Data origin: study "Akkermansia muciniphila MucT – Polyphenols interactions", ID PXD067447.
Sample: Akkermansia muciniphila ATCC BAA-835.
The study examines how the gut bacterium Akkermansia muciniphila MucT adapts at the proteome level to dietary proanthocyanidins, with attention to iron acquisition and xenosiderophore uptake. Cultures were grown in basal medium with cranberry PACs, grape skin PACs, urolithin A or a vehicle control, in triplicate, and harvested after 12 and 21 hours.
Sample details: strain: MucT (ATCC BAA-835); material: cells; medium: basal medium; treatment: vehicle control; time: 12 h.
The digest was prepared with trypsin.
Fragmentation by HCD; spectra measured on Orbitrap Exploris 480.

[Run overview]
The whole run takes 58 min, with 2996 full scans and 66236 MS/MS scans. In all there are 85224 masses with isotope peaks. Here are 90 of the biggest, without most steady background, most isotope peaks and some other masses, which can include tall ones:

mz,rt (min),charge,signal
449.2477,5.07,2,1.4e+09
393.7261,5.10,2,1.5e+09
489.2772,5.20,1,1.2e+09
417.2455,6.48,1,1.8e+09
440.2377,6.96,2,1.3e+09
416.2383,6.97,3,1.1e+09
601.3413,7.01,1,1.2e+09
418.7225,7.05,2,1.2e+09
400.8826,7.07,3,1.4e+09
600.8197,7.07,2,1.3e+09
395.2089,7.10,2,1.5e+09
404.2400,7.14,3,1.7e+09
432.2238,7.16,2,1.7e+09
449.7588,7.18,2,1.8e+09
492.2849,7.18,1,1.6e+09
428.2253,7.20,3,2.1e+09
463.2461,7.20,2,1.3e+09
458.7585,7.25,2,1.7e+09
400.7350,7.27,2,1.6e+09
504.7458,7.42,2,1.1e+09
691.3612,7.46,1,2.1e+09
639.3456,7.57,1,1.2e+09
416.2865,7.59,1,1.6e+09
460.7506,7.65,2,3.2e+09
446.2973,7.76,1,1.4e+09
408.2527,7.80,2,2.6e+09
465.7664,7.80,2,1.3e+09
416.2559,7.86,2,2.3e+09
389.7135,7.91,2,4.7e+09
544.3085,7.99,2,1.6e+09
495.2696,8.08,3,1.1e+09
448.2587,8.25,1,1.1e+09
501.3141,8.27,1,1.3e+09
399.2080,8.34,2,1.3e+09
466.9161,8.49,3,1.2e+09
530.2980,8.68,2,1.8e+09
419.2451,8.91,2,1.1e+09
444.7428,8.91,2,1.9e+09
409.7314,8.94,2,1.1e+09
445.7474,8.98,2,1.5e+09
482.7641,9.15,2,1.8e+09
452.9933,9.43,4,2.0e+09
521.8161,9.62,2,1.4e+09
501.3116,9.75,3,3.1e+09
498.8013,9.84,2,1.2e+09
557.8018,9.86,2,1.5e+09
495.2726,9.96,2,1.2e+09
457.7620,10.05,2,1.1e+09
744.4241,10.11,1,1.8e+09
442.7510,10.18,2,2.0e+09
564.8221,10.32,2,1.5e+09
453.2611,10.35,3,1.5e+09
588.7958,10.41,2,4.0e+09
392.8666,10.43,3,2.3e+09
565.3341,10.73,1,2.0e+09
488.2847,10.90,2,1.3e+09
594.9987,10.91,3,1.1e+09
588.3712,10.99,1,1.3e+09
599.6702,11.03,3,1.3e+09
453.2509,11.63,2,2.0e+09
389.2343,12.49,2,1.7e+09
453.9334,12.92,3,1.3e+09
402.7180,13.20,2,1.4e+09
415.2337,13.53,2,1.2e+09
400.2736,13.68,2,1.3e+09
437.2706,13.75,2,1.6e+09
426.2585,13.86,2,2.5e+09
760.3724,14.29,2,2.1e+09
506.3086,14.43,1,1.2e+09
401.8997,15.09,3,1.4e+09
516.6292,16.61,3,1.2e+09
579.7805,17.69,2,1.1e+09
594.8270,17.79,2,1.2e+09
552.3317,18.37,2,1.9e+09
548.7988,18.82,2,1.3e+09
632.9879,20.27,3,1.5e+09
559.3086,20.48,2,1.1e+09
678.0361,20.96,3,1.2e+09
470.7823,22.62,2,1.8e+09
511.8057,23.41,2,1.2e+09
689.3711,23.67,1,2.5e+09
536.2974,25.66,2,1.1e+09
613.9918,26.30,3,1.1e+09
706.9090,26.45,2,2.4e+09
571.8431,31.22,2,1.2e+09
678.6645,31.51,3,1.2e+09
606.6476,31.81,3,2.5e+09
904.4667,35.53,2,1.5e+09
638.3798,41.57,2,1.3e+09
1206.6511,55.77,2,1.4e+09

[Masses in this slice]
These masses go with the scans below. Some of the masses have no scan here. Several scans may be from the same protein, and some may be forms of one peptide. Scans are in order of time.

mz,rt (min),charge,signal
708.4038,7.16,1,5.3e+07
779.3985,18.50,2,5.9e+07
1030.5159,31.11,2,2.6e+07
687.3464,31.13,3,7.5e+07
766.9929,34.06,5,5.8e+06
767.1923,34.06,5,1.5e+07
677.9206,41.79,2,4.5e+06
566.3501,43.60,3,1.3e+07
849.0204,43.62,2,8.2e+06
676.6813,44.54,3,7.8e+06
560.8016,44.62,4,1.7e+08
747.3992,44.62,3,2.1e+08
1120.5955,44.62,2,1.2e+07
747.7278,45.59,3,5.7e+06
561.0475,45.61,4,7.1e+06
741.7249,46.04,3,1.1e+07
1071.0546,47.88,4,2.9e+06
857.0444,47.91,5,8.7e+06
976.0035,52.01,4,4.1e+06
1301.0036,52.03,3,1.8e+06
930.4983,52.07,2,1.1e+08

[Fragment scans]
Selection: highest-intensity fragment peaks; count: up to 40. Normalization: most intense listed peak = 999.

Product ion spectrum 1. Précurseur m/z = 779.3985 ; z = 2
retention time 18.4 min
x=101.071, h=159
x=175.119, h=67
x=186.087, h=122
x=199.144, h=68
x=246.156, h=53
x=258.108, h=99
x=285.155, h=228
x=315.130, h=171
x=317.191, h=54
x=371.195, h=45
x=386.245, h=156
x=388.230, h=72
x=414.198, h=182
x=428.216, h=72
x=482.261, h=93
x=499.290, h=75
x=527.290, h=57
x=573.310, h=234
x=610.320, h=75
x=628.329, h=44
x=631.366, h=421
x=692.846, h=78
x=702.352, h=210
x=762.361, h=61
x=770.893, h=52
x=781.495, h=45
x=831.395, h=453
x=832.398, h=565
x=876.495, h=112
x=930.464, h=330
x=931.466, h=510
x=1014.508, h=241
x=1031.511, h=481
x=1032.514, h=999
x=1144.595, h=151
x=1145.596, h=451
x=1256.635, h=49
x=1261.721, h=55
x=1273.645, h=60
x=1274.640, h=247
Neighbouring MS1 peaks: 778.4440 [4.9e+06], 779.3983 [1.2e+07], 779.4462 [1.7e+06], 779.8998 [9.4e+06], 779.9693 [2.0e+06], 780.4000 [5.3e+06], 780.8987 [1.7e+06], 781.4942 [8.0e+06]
Rank 1: VGQELTVEEGQAAAR [confident, 99%]
Source protein: Endoribonuclease L-PSP (Amuc_1705, B2UMG7)
Fragment annotation: 101.071 (Q immonium); 175.119 (y1); 246.156 (y2); 285.155 (b3); 315.130 (internal GQE); 317.191 (y3); 371.195 (internal QEL); 388.230 (y4); 414.198 (b4); 428.216 (internal GQEL); 573.310 (y6); 610.320 (b6-H2O); 628.329 (b6); 702.352 (y7); 831.395 (y8); 930.464 (y9); 1031.511 (y10); 1144.595 (y11); 1273.645 (y12)

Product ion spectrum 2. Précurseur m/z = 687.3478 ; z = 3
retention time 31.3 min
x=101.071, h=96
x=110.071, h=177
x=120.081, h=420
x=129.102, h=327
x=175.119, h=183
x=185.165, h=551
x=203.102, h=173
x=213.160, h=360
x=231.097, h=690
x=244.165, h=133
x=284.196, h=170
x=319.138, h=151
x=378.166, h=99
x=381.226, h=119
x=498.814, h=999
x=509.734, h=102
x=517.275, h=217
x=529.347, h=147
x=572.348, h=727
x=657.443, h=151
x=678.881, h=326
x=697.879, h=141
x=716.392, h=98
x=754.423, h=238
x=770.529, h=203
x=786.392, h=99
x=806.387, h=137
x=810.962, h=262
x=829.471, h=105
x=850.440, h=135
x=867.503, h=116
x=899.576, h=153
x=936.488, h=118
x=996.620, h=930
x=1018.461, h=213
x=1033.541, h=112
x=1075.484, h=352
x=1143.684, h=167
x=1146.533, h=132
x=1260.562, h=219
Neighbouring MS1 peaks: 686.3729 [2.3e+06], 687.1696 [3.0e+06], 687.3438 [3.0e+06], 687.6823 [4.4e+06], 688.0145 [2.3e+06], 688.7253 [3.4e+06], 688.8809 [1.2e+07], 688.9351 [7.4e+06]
Rank 1: IVAVNGFVNAGPDFYDHPK [confident, 99%]
Source protein: Endoribonuclease L-PSP (Amuc_1705, B2UMG7)
Fragment annotation: 110.071 (H immonium); 120.081 (F immonium); 129.102 (y1-H2O); 185.165 (a2); 213.160 (b2); 244.165 (y2); 284.196 (b3); 319.138 (internal NGF); 381.226 (y3); 509.734 (y8²⁺); 806.387 (y6); 1018.461 (y8); 1075.484 (y9); 1260.562 (y11)
Probably mixed in: TEFPELKIQLR/2 at m/z 687.39, with 175.119 (y1); 231.097 (b2); 378.166 (b3); 529.347 (y4); 657.443 (y5); 770.529 (y6); 996.620 (y8); 1143.684 (y9)

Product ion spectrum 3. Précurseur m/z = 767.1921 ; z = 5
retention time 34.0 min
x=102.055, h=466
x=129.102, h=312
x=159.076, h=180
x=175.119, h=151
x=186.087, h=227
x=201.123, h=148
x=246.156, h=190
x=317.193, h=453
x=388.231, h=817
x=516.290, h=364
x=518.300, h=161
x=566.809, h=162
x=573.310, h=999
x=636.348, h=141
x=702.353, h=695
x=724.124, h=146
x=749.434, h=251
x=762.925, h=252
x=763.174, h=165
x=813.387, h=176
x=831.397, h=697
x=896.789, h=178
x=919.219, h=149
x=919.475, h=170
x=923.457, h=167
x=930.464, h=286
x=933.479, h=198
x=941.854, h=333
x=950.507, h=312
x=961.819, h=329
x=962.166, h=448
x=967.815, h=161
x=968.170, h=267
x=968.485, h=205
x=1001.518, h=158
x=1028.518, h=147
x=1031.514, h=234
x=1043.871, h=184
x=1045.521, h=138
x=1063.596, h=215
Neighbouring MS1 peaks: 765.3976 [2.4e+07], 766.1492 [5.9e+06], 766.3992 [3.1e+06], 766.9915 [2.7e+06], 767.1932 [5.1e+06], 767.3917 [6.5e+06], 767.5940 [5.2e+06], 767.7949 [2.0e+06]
Rank 1: TGNLLHLSGGISVN[+0.9840]GDDKYFGKVGQELTVEEGQAAAR [tentative, 40%] / TGNLLHLSGGISVNGEDKYFGKVGQDLTVEEGQAAAR with an M+1 precursor [doubtful, 25%] / TGNLLHLSGGISVNGDDKYFGKVGQELTVEEGQAAAR with an M+1 precursor [doubtful, 10%]
Source protein: Endoribonuclease L-PSP (Amuc_1705, B2UMG7), if the peptide is right
Fragment annotation, assuming the first: 102.055 (E immonium); 159.076 (b2); 175.119 (y1); 186.087 (internal GQ); 201.123 (internal LS); 246.156 (y2); 317.193 (y3); 388.231 (y4); 516.290 (y5); 566.809 (b12-H2O²⁺); 573.310 (y6); 636.348 (b6); 702.353 (y7); 749.434 (b7); 813.387 (y8-H2O); 831.397 (y8); 896.789 (b26³⁺); 930.464 (y9); 933.479 (b10-NH3); 950.507 (b10); 1031.514 (y10); 1045.521 (b20²⁺); 1063.596 (b11)

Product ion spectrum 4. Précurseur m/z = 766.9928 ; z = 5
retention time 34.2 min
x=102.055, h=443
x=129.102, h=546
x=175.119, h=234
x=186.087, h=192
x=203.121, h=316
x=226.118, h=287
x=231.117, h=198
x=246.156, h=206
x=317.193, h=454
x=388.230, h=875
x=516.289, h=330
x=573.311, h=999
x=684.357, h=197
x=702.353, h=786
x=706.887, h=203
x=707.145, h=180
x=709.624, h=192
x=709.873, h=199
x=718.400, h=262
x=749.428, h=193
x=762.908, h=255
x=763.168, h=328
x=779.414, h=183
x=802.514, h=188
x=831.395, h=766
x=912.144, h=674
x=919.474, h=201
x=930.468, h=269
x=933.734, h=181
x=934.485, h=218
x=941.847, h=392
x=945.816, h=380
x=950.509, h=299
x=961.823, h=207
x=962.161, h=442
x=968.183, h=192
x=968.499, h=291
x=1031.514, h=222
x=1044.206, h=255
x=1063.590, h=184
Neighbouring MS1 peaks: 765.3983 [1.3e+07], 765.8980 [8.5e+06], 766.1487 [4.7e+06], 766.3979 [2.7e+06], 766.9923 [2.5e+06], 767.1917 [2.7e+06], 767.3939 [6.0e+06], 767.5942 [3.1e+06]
Against scan 1, this peptide measures about 2273.15 Da heavier. The peaks in common include scan 1's y2, y3, y4, y6, y7, y8, y9 and y10.
Rank 1: TGNLLHLSGGISVNGDDKYFGKVGQELTVEEGQAAAR [leaning, 65%] / TGNLLHLSGGISVNGEDKYFGKVGQDLTVEEGQAAAR [doubtful, 20%]
The fragments do not clearly separate these candidates.
Source protein: Endoribonuclease L-PSP (Amuc_1705, B2UMG7), if the peptide is right
Fragment annotation, assuming the first: 102.055 (E immonium); 175.119 (y1); 186.087 (internal GQ); 246.156 (y2); 317.193 (y3); 388.230 (y4); 516.289 (y5); 573.311 (y6); 702.353 (y7); 749.428 (b7); 831.395 (y8); 930.468 (y9); 950.509 (b10); 1031.514 (y10); 1063.590 (b11)

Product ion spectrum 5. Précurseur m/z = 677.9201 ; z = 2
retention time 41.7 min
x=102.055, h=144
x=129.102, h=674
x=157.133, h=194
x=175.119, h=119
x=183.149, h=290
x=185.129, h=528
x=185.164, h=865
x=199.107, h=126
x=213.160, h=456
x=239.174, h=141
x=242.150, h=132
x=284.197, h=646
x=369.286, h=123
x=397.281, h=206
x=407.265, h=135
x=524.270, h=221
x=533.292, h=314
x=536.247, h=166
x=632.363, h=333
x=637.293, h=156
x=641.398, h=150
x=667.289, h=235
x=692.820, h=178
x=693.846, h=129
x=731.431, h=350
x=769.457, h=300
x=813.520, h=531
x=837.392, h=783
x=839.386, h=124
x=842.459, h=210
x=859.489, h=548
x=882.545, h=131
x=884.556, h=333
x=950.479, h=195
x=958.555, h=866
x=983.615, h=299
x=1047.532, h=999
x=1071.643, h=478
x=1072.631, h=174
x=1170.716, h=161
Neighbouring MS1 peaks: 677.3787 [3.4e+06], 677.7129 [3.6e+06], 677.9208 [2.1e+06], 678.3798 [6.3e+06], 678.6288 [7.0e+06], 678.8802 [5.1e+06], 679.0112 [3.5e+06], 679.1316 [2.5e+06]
Rank 1: LAVIVQVVGSLEK [confident, 99%]
Source protein: Endoribonuclease L-PSP (Amuc_1705, B2UMG7)
Fragment annotation: 102.055 (E immonium); 129.102 (y1-H2O); 157.133 (a2); 185.129 (b2); 284.197 (b3); 369.286 (a4); 397.281 (b4); 533.292 (y5); 632.363 (y6); 731.431 (y7); 842.459 (y8-NH3); 859.489 (y8); 958.555 (y9); 1071.643 (y10); 1170.716 (y11)
Probably mixed in: AKTQVLQITPIGLMEMTR/3 at m/z 677.38, with 175.119 (y1); 536.247 (y4); 641.398 (b6); 667.289 (y5); 769.457 (b7); 837.392 (y7); 882.545 (b8); 950.479 (y8); 1047.532 (y9)

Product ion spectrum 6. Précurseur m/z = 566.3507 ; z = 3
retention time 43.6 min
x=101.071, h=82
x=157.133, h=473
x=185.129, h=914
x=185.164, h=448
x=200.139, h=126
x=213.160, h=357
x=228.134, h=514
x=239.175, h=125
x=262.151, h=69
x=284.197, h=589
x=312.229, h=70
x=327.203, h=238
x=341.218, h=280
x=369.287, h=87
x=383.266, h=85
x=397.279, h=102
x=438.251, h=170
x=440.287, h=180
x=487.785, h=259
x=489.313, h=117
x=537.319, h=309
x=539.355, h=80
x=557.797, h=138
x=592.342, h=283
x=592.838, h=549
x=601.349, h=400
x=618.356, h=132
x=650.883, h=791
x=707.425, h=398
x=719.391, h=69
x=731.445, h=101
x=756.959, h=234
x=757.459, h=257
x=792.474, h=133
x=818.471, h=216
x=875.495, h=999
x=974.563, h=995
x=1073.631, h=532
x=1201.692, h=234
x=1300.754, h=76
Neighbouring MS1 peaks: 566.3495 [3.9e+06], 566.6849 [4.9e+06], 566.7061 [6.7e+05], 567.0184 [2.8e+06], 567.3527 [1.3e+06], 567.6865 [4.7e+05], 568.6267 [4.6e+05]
Against scan 5, this peptide measures about 342.20 Da heavier. Shared peaks include scan 5's b2, b3 and b4. Shifted by that mass: that scan's y5 to 875.495 (y8 here), y6 to 974.563 (y9 here), y7 to 1073.631 (y10 here), y8 to 1201.692 (y11 here), y9 to 1300.754 (y12 here).
Rank 1: LAVIVQVVGSLEKVSR [confident, 99%]
Source protein: Endoribonuclease L-PSP (Amuc_1705, B2UMG7)
Fragment annotation: 101.071 (Q immonium); 157.133 (a2); 185.129 (b2); 185.164 (internal VI-CO); 200.139 (internal VQ-CO); 213.160 (internal VI); 228.134 (internal VQ); 262.151 (y2); 284.197 (b3); 312.229 (internal VIV); 327.203 (internal VQV); 341.218 (internal IVQ); 369.287 (a4); 383.266 (internal AVIV); 397.279 (b4); 438.251 (y8²⁺); 440.287 (internal VIVQ); 487.785 (y9²⁺); 489.313 (y4); 537.319 (y10²⁺); 592.342 (y11-H2O²⁺); 592.838 (y11-NH3²⁺); 601.349 (y11²⁺); 618.356 (y5); 650.883 (y12²⁺); 707.425 (y13²⁺); 731.445 (y6); 756.959 (y14²⁺); 757.459 (y14²⁺ M+1); 792.474 (y15²⁺); 818.471 (y7); 875.495 (y8); 974.563 (y9); 1073.631 (y10); 1201.692 (y11); 1300.754 (y12)

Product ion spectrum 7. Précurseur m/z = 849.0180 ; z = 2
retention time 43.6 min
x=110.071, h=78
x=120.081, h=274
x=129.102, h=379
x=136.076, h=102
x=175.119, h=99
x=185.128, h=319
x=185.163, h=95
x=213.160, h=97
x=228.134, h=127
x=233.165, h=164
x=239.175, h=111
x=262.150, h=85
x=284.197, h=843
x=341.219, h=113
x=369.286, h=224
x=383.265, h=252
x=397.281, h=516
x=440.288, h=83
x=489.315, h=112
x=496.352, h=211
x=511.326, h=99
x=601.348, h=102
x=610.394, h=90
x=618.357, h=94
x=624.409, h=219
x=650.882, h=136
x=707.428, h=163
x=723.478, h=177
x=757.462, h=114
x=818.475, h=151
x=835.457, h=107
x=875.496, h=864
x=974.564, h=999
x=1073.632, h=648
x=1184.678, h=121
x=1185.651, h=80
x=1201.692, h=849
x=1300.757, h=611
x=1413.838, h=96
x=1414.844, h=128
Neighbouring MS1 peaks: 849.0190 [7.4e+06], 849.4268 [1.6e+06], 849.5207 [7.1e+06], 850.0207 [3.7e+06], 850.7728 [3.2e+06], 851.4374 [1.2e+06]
Same neutral mass as scan 6, at another charge and at about the same time. Recurring here: scan 6's y8, y9, y10, y11, y11²⁺, y12, y12²⁺ and y13²⁺.
Rank 1: LAVIVQVVGSLEKVSR [confident, 99%]
Source protein: Endoribonuclease L-PSP (Amuc_1705, B2UMG7)
Fragment annotation: 175.119 (y1); 185.128 (b2); 185.163 (internal VI-CO); 213.160 (internal VI); 228.134 (internal VQ); 262.150 (y2); 284.197 (b3); 341.219 (internal IVQ); 369.286 (a4); 383.265 (internal AVIV); 397.281 (b4); 440.288 (internal VIVQ); 489.315 (y4); 496.352 (b5); 601.348 (y11²⁺); 618.357 (y5); 624.409 (b6); 650.882 (y12²⁺); 707.428 (y13²⁺); 723.478 (b7); 818.475 (y7); 875.496 (y8); 974.564 (y9); 1073.632 (y10); 1201.692 (y11); 1300.757 (y12); 1413.838 (y13); 1414.844 (y13 M+1)

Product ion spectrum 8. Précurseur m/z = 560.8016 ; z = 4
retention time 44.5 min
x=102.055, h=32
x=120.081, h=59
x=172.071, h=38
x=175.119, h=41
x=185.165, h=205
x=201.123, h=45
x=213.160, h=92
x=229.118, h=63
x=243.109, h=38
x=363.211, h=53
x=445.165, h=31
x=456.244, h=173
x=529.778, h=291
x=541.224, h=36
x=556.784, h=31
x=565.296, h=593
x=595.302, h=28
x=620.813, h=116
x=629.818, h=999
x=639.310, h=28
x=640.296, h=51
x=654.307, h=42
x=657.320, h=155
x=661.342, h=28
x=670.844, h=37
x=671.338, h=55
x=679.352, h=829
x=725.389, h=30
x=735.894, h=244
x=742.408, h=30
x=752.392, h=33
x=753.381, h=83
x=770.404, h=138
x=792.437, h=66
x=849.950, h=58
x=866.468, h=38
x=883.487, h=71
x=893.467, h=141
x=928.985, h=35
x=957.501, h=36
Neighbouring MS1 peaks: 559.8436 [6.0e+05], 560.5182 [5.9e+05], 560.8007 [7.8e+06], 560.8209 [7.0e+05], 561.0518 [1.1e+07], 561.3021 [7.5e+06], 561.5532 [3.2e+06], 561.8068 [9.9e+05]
Rank 1: VLNGASDLLVEAFGEIGRHSR [confident, 99%]
Source protein: Endoribonuclease L-PSP (Amuc_1705, B2UMG7)
Fragment annotation: 102.055 (E immonium); 120.081 (F immonium); 172.071 (internal NG); 175.119 (y1); 185.165 (a2); 201.123 (internal DL-CO); 213.160 (b2); 229.118 (internal DL); 243.109 (internal NGA); 363.211 (y6²⁺); 456.244 (y8²⁺); 529.778 (y9²⁺); 556.784 (y10-NH3²⁺); 565.296 (y10²⁺); 595.302 (y5-NH3); 620.813 (y11-H2O²⁺); 629.818 (y11²⁺); 639.310 (b7-H2O); 640.296 (b7-NH3); 657.320 (b7); 670.844 (y12-NH3²⁺); 679.352 (y12²⁺); 735.894 (y13²⁺); 742.408 (a8); 752.392 (b8-H2O); 753.381 (b8-NH3); 770.404 (b8); 792.437 (y14²⁺); 849.950 (y15²⁺); 866.468 (b9-NH3); 883.487 (b9); 893.467 (y16²⁺); 928.985 (y17²⁺); 957.501 (y18²⁺)

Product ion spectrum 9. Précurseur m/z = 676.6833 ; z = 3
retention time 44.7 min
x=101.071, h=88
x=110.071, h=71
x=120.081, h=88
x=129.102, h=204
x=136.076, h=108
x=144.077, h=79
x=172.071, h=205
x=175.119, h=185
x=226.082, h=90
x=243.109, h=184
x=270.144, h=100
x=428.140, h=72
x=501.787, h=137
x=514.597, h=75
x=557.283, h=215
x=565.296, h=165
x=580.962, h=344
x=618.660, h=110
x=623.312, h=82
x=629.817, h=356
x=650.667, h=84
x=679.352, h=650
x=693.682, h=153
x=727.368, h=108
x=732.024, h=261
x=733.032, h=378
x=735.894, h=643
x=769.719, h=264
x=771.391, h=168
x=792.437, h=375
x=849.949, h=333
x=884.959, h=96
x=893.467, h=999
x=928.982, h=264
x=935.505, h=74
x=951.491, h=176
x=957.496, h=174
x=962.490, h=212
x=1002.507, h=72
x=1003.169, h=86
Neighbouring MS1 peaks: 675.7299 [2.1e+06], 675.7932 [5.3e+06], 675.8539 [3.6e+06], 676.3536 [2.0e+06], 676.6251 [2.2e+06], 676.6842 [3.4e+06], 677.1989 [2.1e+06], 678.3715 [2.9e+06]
Relative to scan 8, this peptide measures about 212.15 Da lighter. Shared peaks include that scan's y11²⁺, y12²⁺, y13²⁺, y14²⁺, y15²⁺, y16²⁺, y17²⁺ and y18²⁺.
Rank 1: NGASDLLVEAFGEIGRHSR [confident, 99%]
Source protein: Endoribonuclease L-PSP (Amuc_1705, B2UMG7)
Fragment annotation: 110.071 (H immonium); 120.081 (F immonium); 144.077 (a2); 172.071 (b2); 175.119 (y1); 226.082 (b3-NH3); 243.109 (b3); 428.140 (b5-NH3); 565.296 (y10²⁺); 629.817 (y11²⁺); 679.352 (y12²⁺); 735.894 (y13²⁺); 792.437 (y14²⁺); 849.949 (y15²⁺); 884.959 (y16-NH3²⁺); 893.467 (y16²⁺); 928.982 (y17²⁺); 957.496 (y18²⁺)

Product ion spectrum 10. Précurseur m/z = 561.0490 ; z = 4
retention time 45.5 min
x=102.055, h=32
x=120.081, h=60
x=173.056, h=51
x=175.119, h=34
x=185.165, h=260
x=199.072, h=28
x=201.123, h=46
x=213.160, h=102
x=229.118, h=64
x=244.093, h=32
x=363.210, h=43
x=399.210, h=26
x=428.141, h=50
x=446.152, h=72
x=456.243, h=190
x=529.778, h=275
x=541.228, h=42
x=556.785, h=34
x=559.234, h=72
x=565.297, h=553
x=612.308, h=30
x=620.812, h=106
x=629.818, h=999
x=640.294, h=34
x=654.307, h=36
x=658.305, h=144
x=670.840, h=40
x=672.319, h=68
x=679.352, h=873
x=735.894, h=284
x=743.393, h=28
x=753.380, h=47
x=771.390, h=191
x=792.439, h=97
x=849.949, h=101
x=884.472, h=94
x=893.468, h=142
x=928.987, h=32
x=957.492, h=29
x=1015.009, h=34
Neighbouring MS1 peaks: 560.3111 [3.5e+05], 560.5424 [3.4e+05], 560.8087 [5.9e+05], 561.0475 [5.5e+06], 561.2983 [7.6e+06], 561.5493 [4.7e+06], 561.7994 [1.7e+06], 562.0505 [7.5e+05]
Against scan 8, the neutral mass is about 0.99 Da heavier. The peaks in common include that scan's y11²⁺, y12²⁺, y13²⁺, y14²⁺, y15²⁺, y16²⁺, y17²⁺ and y18²⁺. Moved by the same mass: scan 8's b7 to 658.305, b8 to 771.390, b9 to 884.472.
Rank 1: VLN[+0.9840]GASDLLVEAFGEIGRHSR [confident, 98%]
Source protein: Endoribonuclease L-PSP (Amuc_1705, B2UMG7)
Fragment annotation: 102.055 (E immonium); 120.081 (F immonium); 173.056 (internal N[+0.9840]G); 175.119 (y1); 185.165 (a2); 201.123 (internal LN[+0.9840]-CO); 213.160 (b2); 229.118 (internal LN[+0.9840]); 244.093 (internal N[+0.9840]GA); 363.210 (y6²⁺); 399.210 (y3); 456.243 (b5); 529.778 (y9²⁺); 556.785 (precursor-NH3⁴⁺); 565.297 (y10²⁺); 620.812 (y11-H2O²⁺); 629.818 (y11²⁺); 640.294 (b7-H2O); 658.305 (b7); 670.840 (y12-NH3²⁺); 679.352 (y12²⁺); 735.894 (y13²⁺); 743.393 (a8); 753.380 (b8-H2O); 771.390 (b8); 792.439 (y14²⁺); 849.949 (y15²⁺); 884.472 (b9); 893.468 (y16²⁺); 928.987 (y17²⁺); 957.492 (y18²⁺); 1015.009 (y19²⁺)

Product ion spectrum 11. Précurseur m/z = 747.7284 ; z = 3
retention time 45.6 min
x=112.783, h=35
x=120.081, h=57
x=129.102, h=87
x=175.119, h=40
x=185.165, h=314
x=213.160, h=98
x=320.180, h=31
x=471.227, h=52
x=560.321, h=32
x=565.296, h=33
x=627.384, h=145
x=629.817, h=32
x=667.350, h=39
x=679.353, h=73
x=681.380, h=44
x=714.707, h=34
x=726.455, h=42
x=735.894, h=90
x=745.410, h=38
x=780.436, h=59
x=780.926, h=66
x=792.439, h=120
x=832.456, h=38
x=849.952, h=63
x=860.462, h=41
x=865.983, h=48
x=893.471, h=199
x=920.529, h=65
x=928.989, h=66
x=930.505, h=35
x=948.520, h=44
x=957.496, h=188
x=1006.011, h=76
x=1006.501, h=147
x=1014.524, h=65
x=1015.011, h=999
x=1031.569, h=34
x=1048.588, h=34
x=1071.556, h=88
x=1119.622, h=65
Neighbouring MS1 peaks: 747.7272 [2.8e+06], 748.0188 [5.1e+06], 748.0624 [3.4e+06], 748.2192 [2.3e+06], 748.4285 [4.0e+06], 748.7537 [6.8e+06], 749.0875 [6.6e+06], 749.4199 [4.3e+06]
Same neutral mass as scan 10, at another charge and at about the same time. Recurring here: scan 10's y12²⁺, y13²⁺, y14²⁺, y15²⁺, y16²⁺, y17²⁺, y18²⁺ and y19²⁺.
Rank 1: VLN[+0.9840]GASDLLVEAFGEIGRHSR [confident, 99%]
Source protein: Endoribonuclease L-PSP (Amuc_1705, B2UMG7)
Fragment annotation: 120.081 (F immonium); 175.119 (y1); 185.165 (a2); 213.160 (b2); 565.296 (y10²⁺); 629.817 (y11²⁺); 679.353 (y12²⁺); 714.707 (y20³⁺); 735.894 (y13²⁺); 792.439 (y14²⁺); 849.952 (y15²⁺); 893.471 (y16²⁺); 928.989 (y17²⁺); 957.496 (y18²⁺); 1006.011 (y19-H2O²⁺); 1006.501 (y19-NH3²⁺); 1015.011 (y19²⁺); 1071.556 (y20²⁺)

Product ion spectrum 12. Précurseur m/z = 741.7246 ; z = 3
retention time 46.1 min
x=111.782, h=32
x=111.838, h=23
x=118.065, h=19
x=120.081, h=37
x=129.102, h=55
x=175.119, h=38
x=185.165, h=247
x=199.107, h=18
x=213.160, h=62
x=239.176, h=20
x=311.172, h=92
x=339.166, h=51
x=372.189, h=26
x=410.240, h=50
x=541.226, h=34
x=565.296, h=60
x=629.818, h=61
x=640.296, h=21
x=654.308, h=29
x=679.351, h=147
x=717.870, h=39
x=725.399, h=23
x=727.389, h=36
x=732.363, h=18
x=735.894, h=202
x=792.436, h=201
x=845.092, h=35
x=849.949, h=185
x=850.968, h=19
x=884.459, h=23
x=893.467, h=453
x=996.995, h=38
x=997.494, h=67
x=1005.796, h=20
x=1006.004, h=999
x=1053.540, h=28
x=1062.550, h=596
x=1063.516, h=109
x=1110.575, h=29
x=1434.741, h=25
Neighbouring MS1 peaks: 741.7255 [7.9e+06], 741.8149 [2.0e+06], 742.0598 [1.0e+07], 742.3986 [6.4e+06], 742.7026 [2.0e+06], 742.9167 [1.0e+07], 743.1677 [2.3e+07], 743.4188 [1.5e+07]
Relative to scan 8, the neutral mass is about 17.03 Da lighter. Shared peaks include scan 8's y1, y10²⁺, y11²⁺, y12²⁺, y13²⁺, y14²⁺, y15²⁺ and y16²⁺. Shifted by that mass: scan 8's b7 to 640.296.
Rank 1: VLN[-17.0265]GASDLLVEAFGEIGRHSR [leaning, 70%]
Source protein: Endoribonuclease L-PSP (Amuc_1705, B2UMG7), if the peptide is right
Fragment annotation: 120.081 (F immonium); 175.119 (y1); 185.165 (a2); 213.160 (b2); 339.166 (internal LN[-17.0265]GA); 565.296 (y10²⁺); 629.818 (y11²⁺); 640.296 (b7); 679.351 (y12²⁺); 735.894 (y13²⁺); 792.436 (y14²⁺); 849.949 (y15²⁺); 884.459 (y16-H2O²⁺); 893.467 (y16²⁺); 996.995 (y19-H2O²⁺); 997.494 (y19-NH3²⁺); 1006.004 (y19²⁺); 1053.540 (y20-H2O²⁺); 1062.550 (y20²⁺)

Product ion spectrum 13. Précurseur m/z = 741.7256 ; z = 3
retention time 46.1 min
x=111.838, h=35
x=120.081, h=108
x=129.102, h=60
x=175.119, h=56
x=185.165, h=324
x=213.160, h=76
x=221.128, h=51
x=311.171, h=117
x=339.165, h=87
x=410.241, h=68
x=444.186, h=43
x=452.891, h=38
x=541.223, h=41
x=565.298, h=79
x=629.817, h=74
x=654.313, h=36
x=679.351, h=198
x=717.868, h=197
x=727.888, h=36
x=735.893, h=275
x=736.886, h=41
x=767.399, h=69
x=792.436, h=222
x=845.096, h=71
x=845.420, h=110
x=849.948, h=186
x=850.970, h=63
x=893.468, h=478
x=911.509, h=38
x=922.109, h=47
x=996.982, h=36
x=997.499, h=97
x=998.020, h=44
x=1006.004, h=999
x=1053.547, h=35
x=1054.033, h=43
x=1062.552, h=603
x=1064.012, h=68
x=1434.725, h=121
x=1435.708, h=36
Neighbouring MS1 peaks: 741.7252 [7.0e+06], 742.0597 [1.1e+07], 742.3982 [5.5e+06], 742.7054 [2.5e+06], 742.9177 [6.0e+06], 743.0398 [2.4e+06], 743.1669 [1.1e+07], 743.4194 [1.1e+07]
Against scan 8, the neutral mass is about 17.02 Da lighter. Recurring here: that scan's y1, y10²⁺, y11²⁺, y12²⁺, y13²⁺, y14²⁺, y15²⁺ and y16²⁺.
Rank 1: VLN[-17.0265]GASDLLVEAFGEIGRHSR [leaning, 70%]
Source protein: Endoribonuclease L-PSP (Amuc_1705, B2UMG7), if the peptide is right
Fragment annotation: 120.081 (F immonium); 175.119 (y1); 185.165 (a2); 213.160 (b2); 339.165 (internal LN[-17.0265]GA); 565.298 (y10²⁺); 629.817 (y11²⁺); 679.351 (y12²⁺); 735.893 (y13²⁺); 792.436 (y14²⁺); 849.948 (y15²⁺); 893.468 (y16²⁺); 997.499 (y19-NH3²⁺); 1006.004 (y19²⁺); 1053.547 (y20-H2O²⁺); 1054.033 (y20-NH3²⁺); 1062.552 (y20²⁺)

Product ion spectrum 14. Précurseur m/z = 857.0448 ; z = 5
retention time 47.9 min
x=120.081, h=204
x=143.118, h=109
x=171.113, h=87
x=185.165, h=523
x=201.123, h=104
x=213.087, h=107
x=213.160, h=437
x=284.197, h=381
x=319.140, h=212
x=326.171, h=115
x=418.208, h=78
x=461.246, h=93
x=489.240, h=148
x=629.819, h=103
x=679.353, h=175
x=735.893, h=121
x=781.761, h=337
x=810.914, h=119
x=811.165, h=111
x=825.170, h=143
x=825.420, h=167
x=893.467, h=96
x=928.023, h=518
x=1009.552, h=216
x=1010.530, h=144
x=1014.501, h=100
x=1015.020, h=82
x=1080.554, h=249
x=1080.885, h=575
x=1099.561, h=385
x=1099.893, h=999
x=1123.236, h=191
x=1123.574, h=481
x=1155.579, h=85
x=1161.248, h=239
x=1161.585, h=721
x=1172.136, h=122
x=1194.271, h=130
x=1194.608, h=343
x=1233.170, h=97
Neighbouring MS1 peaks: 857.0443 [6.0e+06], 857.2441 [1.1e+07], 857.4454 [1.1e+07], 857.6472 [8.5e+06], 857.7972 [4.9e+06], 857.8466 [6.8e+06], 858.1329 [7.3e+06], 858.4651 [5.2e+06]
Compared with scan 8, the neutral mass is about 2041.01 Da heavier. Recurring here: that scan's y11²⁺, y12²⁺, y13²⁺ and y16²⁺.
Rank 1: IVAVNGFVNAGPDFYDHPKVLNGASDLLVEAFGEIGRHSR [fairly confident, 90%]
Source protein: Endoribonuclease L-PSP (Amuc_1705, B2UMG7)
Fragment annotation: 120.081 (F immonium); 185.165 (a2); 213.160 (b2); 284.197 (b3); 319.140 (internal NGF); 418.208 (internal VNGF); 629.819 (y11²⁺); 679.353 (y12²⁺); 735.893 (y13²⁺); 893.467 (y16²⁺); 1080.554 (y29³⁺); 1080.885 (y29³⁺ M+1); 1099.561 (y30³⁺); 1099.893 (y30³⁺ M+1); 1123.236 (y31³⁺); 1123.574 (y31³⁺ M+1); 1161.248 (y32³⁺); 1161.585 (y32³⁺ M+1); 1194.271 (y33³⁺); 1194.608 (y33³⁺ M+1); 1233.170 (y23²⁺)

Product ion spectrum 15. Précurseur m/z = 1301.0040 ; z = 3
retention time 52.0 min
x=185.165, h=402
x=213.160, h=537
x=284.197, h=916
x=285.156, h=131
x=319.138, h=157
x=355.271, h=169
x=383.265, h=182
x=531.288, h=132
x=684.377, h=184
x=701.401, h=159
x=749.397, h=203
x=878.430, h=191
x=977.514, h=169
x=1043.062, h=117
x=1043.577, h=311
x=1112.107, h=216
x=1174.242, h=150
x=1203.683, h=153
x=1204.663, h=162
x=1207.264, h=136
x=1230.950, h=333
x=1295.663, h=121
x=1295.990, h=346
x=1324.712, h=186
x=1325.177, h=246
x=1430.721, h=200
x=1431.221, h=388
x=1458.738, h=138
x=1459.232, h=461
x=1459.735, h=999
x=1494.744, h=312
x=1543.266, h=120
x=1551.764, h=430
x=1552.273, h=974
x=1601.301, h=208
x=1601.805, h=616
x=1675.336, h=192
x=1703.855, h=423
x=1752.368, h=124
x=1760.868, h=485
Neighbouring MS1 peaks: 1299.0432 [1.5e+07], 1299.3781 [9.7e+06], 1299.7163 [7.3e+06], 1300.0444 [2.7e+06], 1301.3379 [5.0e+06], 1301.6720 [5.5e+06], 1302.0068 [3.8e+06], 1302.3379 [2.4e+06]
Compared with scan 14, this peptide measures about 380.20 Da lighter. Recurring here: that scan's b2 and b3. Moved by the same mass, divided by the ion's charge: that scan's y23²⁺ to 1043.062 (y20²⁺ here).
Rank 1: IVAVNGFVNAGPDFYDHPKVLNGASDLLVEAFGEIGR [fairly confident, 90%]
Source protein: Endoribonuclease L-PSP (Amuc_1705, B2UMG7)
Fragment annotation: 185.165 (a2); 213.160 (b2); 284.197 (b3); 285.156 (internal AVN); 319.138 (internal NGF); 355.271 (a4); 383.265 (b4); 531.288 (y5); 684.377 (b7-NH3); 701.401 (b7); 749.397 (y7); 878.430 (y8); 977.514 (y9); 1043.062 (y20²⁺); 1203.683 (y11); 1458.738 (y27²⁺); 1459.232 (y27²⁺ M+1); 1459.735 (y14-NH3)

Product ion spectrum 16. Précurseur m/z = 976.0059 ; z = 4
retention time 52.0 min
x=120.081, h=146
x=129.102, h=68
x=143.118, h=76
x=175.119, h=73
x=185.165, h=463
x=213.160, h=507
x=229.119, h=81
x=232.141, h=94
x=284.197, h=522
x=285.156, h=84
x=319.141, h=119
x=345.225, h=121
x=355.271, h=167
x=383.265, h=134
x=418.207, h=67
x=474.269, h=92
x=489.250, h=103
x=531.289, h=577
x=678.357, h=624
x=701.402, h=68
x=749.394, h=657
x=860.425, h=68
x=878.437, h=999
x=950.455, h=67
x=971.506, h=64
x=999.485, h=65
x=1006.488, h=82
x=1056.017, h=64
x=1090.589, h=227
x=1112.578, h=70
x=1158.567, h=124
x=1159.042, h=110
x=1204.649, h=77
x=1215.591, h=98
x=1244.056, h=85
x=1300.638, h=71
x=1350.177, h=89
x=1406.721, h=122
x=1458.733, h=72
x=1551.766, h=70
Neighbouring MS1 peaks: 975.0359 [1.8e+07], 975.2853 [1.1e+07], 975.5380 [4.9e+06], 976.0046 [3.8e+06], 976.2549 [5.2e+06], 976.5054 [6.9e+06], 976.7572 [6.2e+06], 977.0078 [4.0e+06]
Same neutral mass as scan 15, in a different charge state and at about the same time. Shared peaks include scan 15's b2, b3, b4, b7, y5, y7, y8 and y27²⁺.
Rank 1: IVAVNGFVNAGPDFYDHPKVLNGASDLLVEAFGEIGR [fairly confident, 90%]
Source protein: Endoribonuclease L-PSP (Amuc_1705, B2UMG7)
Fragment annotation: 120.081 (F immonium); 175.119 (y1); 185.165 (a2); 213.160 (b2); 229.119 (internal DL); 232.141 (y2); 284.197 (b3); 285.156 (internal AVN); 319.141 (internal NGF); 345.225 (y3); 355.271 (a4); 383.265 (b4); 418.207 (internal VNGF); 474.269 (y4); 531.289 (y5); 678.357 (y6); 701.402 (b7); 749.394 (y7); 860.425 (y8-H2O); 878.437 (y8); 971.506 (precursor-H2O⁴⁺); 1090.589 (y10); 1458.733 (y27²⁺)

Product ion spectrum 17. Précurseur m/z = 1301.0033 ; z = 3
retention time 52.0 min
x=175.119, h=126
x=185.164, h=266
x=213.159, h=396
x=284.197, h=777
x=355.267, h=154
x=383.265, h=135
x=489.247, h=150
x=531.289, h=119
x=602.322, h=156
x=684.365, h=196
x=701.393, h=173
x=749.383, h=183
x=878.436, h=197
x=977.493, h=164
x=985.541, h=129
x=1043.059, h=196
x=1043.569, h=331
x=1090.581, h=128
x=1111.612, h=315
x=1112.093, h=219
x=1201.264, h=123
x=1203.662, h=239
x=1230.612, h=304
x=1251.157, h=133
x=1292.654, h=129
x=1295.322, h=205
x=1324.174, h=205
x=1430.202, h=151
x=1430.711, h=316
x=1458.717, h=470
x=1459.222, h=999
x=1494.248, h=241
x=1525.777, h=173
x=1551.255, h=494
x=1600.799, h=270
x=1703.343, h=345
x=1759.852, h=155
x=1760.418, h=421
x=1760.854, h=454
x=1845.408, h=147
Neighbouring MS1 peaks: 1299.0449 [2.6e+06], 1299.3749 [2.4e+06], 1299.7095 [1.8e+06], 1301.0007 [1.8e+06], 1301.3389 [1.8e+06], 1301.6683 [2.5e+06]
Same precursor as scan 15 and at about the same time. The peaks in common include that scan's b7, y5, y7, y8, y9, y11, y20²⁺ and y27²⁺.
Rank 1: IVAVNGFVNAGPDFYDHPKVLNGASDLLVEAFGEIGR [confident, 98%]
Source protein: Endoribonuclease L-PSP (Amuc_1705, B2UMG7)
Fragment annotation: 175.119 (y1); 185.164 (a2); 213.159 (b2); 284.197 (b3); 355.267 (a4); 383.265 (b4); 489.247 (y9²⁺); 531.289 (y5); 684.365 (b7-NH3); 701.393 (b7); 749.383 (y7); 878.436 (y8); 977.493 (y9); 985.541 (b10); 1043.059 (y20²⁺); 1043.569 (y20²⁺ M+1); 1090.581 (y10); 1111.612 (y21²⁺); 1203.662 (y11); 1295.322 (precursor-NH3³⁺); 1324.174 (y24²⁺); 1430.202 (y26²⁺); 1430.711 (y26²⁺ M+1); 1458.717 (y27²⁺); 1459.222 (y27²⁺ M+1); 1494.248 (y28²⁺); 1551.255 (y29²⁺); 1600.799 (y30²⁺); 1759.852 (y33²⁺)

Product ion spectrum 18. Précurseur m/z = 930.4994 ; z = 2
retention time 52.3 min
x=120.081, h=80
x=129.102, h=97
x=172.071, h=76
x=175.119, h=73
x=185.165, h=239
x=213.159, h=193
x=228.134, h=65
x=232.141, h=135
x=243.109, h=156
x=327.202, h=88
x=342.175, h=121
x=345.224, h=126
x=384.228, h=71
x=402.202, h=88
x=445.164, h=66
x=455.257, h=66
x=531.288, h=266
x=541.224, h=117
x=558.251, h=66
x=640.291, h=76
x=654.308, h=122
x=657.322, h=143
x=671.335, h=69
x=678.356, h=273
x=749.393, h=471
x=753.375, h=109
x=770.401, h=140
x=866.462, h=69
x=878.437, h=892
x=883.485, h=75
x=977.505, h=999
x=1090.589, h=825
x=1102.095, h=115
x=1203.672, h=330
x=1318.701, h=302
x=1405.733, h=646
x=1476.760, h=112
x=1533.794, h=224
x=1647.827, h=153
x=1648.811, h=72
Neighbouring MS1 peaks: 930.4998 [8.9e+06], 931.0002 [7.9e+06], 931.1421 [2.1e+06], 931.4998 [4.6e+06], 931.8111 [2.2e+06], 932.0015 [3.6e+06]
Against scan 8, the neutral mass is about 380.19 Da lighter. Recurring here: scan 8's b2, b7, b8, b9 and y1.
Rank 1: VLNGASDLLVEAFGEIGR [confident, 99%]
Source protein: Endoribonuclease L-PSP (Amuc_1705, B2UMG7)
Fragment annotation: 120.081 (F immonium); 172.071 (internal NG); 175.119 (y1); 185.165 (a2); 213.159 (b2); 228.134 (internal LN); 232.141 (y2); 243.109 (internal NGA); 327.202 (b3); 345.224 (y3); 384.228 (b4); 455.257 (b5); 531.288 (y5); 640.291 (b7-NH3); 657.322 (b7); 678.356 (y6); 749.393 (y7); 753.375 (b8-NH3); 770.401 (b8); 866.462 (b9-NH3); 878.437 (y8); 883.485 (b9); 977.505 (y9); 1090.589 (y10); 1203.672 (y11); 1318.701 (y12); 1405.733 (y13); 1476.760 (y14); 1533.794 (y15); 1647.827 (y16)

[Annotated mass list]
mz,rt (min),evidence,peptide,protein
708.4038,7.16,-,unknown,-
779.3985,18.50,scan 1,VGQELTVEEGQAAAR,Endoribonuclease L-PSP (B2UMG7)
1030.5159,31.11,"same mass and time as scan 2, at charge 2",IVAVNGFVNAGPDFYDHPK,Endoribonuclease L-PSP (B2UMG7)
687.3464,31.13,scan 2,IVAVNGFVNAGPDFYDHPK,Endoribonuclease L-PSP (B2UMG7)
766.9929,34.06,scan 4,TGNLLHLSGGISVNGDDKYFGKVGQELTVEEGQAAAR (uncertain),"Endoribonuclease L-PSP (B2UMG7), if the peptide is right"
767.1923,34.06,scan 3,TGNLLHLSGGISVN[+0.9840]GDDKYFGKVGQELTVEEGQAAAR (only a guess),"Endoribonuclease L-PSP (B2UMG7), if the peptide is right"
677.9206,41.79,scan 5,LAVIVQVVGSLEK,Endoribonuclease L-PSP (B2UMG7)
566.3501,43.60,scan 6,LAVIVQVVGSLEKVSR,Endoribonuclease L-PSP (B2UMG7)
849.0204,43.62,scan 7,LAVIVQVVGSLEKVSR,Endoribonuclease L-PSP (B2UMG7)
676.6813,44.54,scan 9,NGASDLLVEAFGEIGRHSR,Endoribonuclease L-PSP (B2UMG7)
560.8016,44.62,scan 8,VLNGASDLLVEAFGEIGRHSR,Endoribonuclease L-PSP (B2UMG7)
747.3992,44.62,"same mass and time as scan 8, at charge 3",VLNGASDLLVEAFGEIGRHSR,Endoribonuclease L-PSP (B2UMG7)
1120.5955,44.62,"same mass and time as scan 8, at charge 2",VLNGASDLLVEAFGEIGRHSR,Endoribonuclease L-PSP (B2UMG7)
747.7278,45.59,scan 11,VLN[+0.9840]GASDLLVEAFGEIGRHSR,Endoribonuclease L-PSP (B2UMG7)
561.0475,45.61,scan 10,VLN[+0.9840]GASDLLVEAFGEIGRHSR,Endoribonuclease L-PSP (B2UMG7)
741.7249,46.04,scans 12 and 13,VLN[-17.0265]GASDLLVEAFGEIGRHSR (uncertain),"Endoribonuclease L-PSP (B2UMG7), if the peptide is right"
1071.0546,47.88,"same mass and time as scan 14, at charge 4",IVAVNGFVNAGPDFYDHPKVLNGASDLLVEAFGEIGRHSR,Endoribonuclease L-PSP (B2UMG7)
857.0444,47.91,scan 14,IVAVNGFVNAGPDFYDHPKVLNGASDLLVEAFGEIGRHSR,Endoribonuclease L-PSP (B2UMG7)
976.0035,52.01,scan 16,IVAVNGFVNAGPDFYDHPKVLNGASDLLVEAFGEIGR,Endoribonuclease L-PSP (B2UMG7)
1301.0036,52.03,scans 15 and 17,IVAVNGFVNAGPDFYDHPKVLNGASDLLVEAFGEIGR,Endoribonuclease L-PSP (B2UMG7)
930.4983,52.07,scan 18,VLNGASDLLVEAFGEIGR,Endoribonuclease L-PSP (B2UMG7)

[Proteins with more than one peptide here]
- Scans 1, 2, 5, 6, 7, 8, 9, 10, 11, 14, 15, 16, 17 and 18: 9 peptides of Endoribonuclease L-PSP (Amuc_1705, B2UMG7). These scans cover residues 56-70 and 77-132 of its 156 residues. Scans 3, 4, 12 and 13 may belong here too.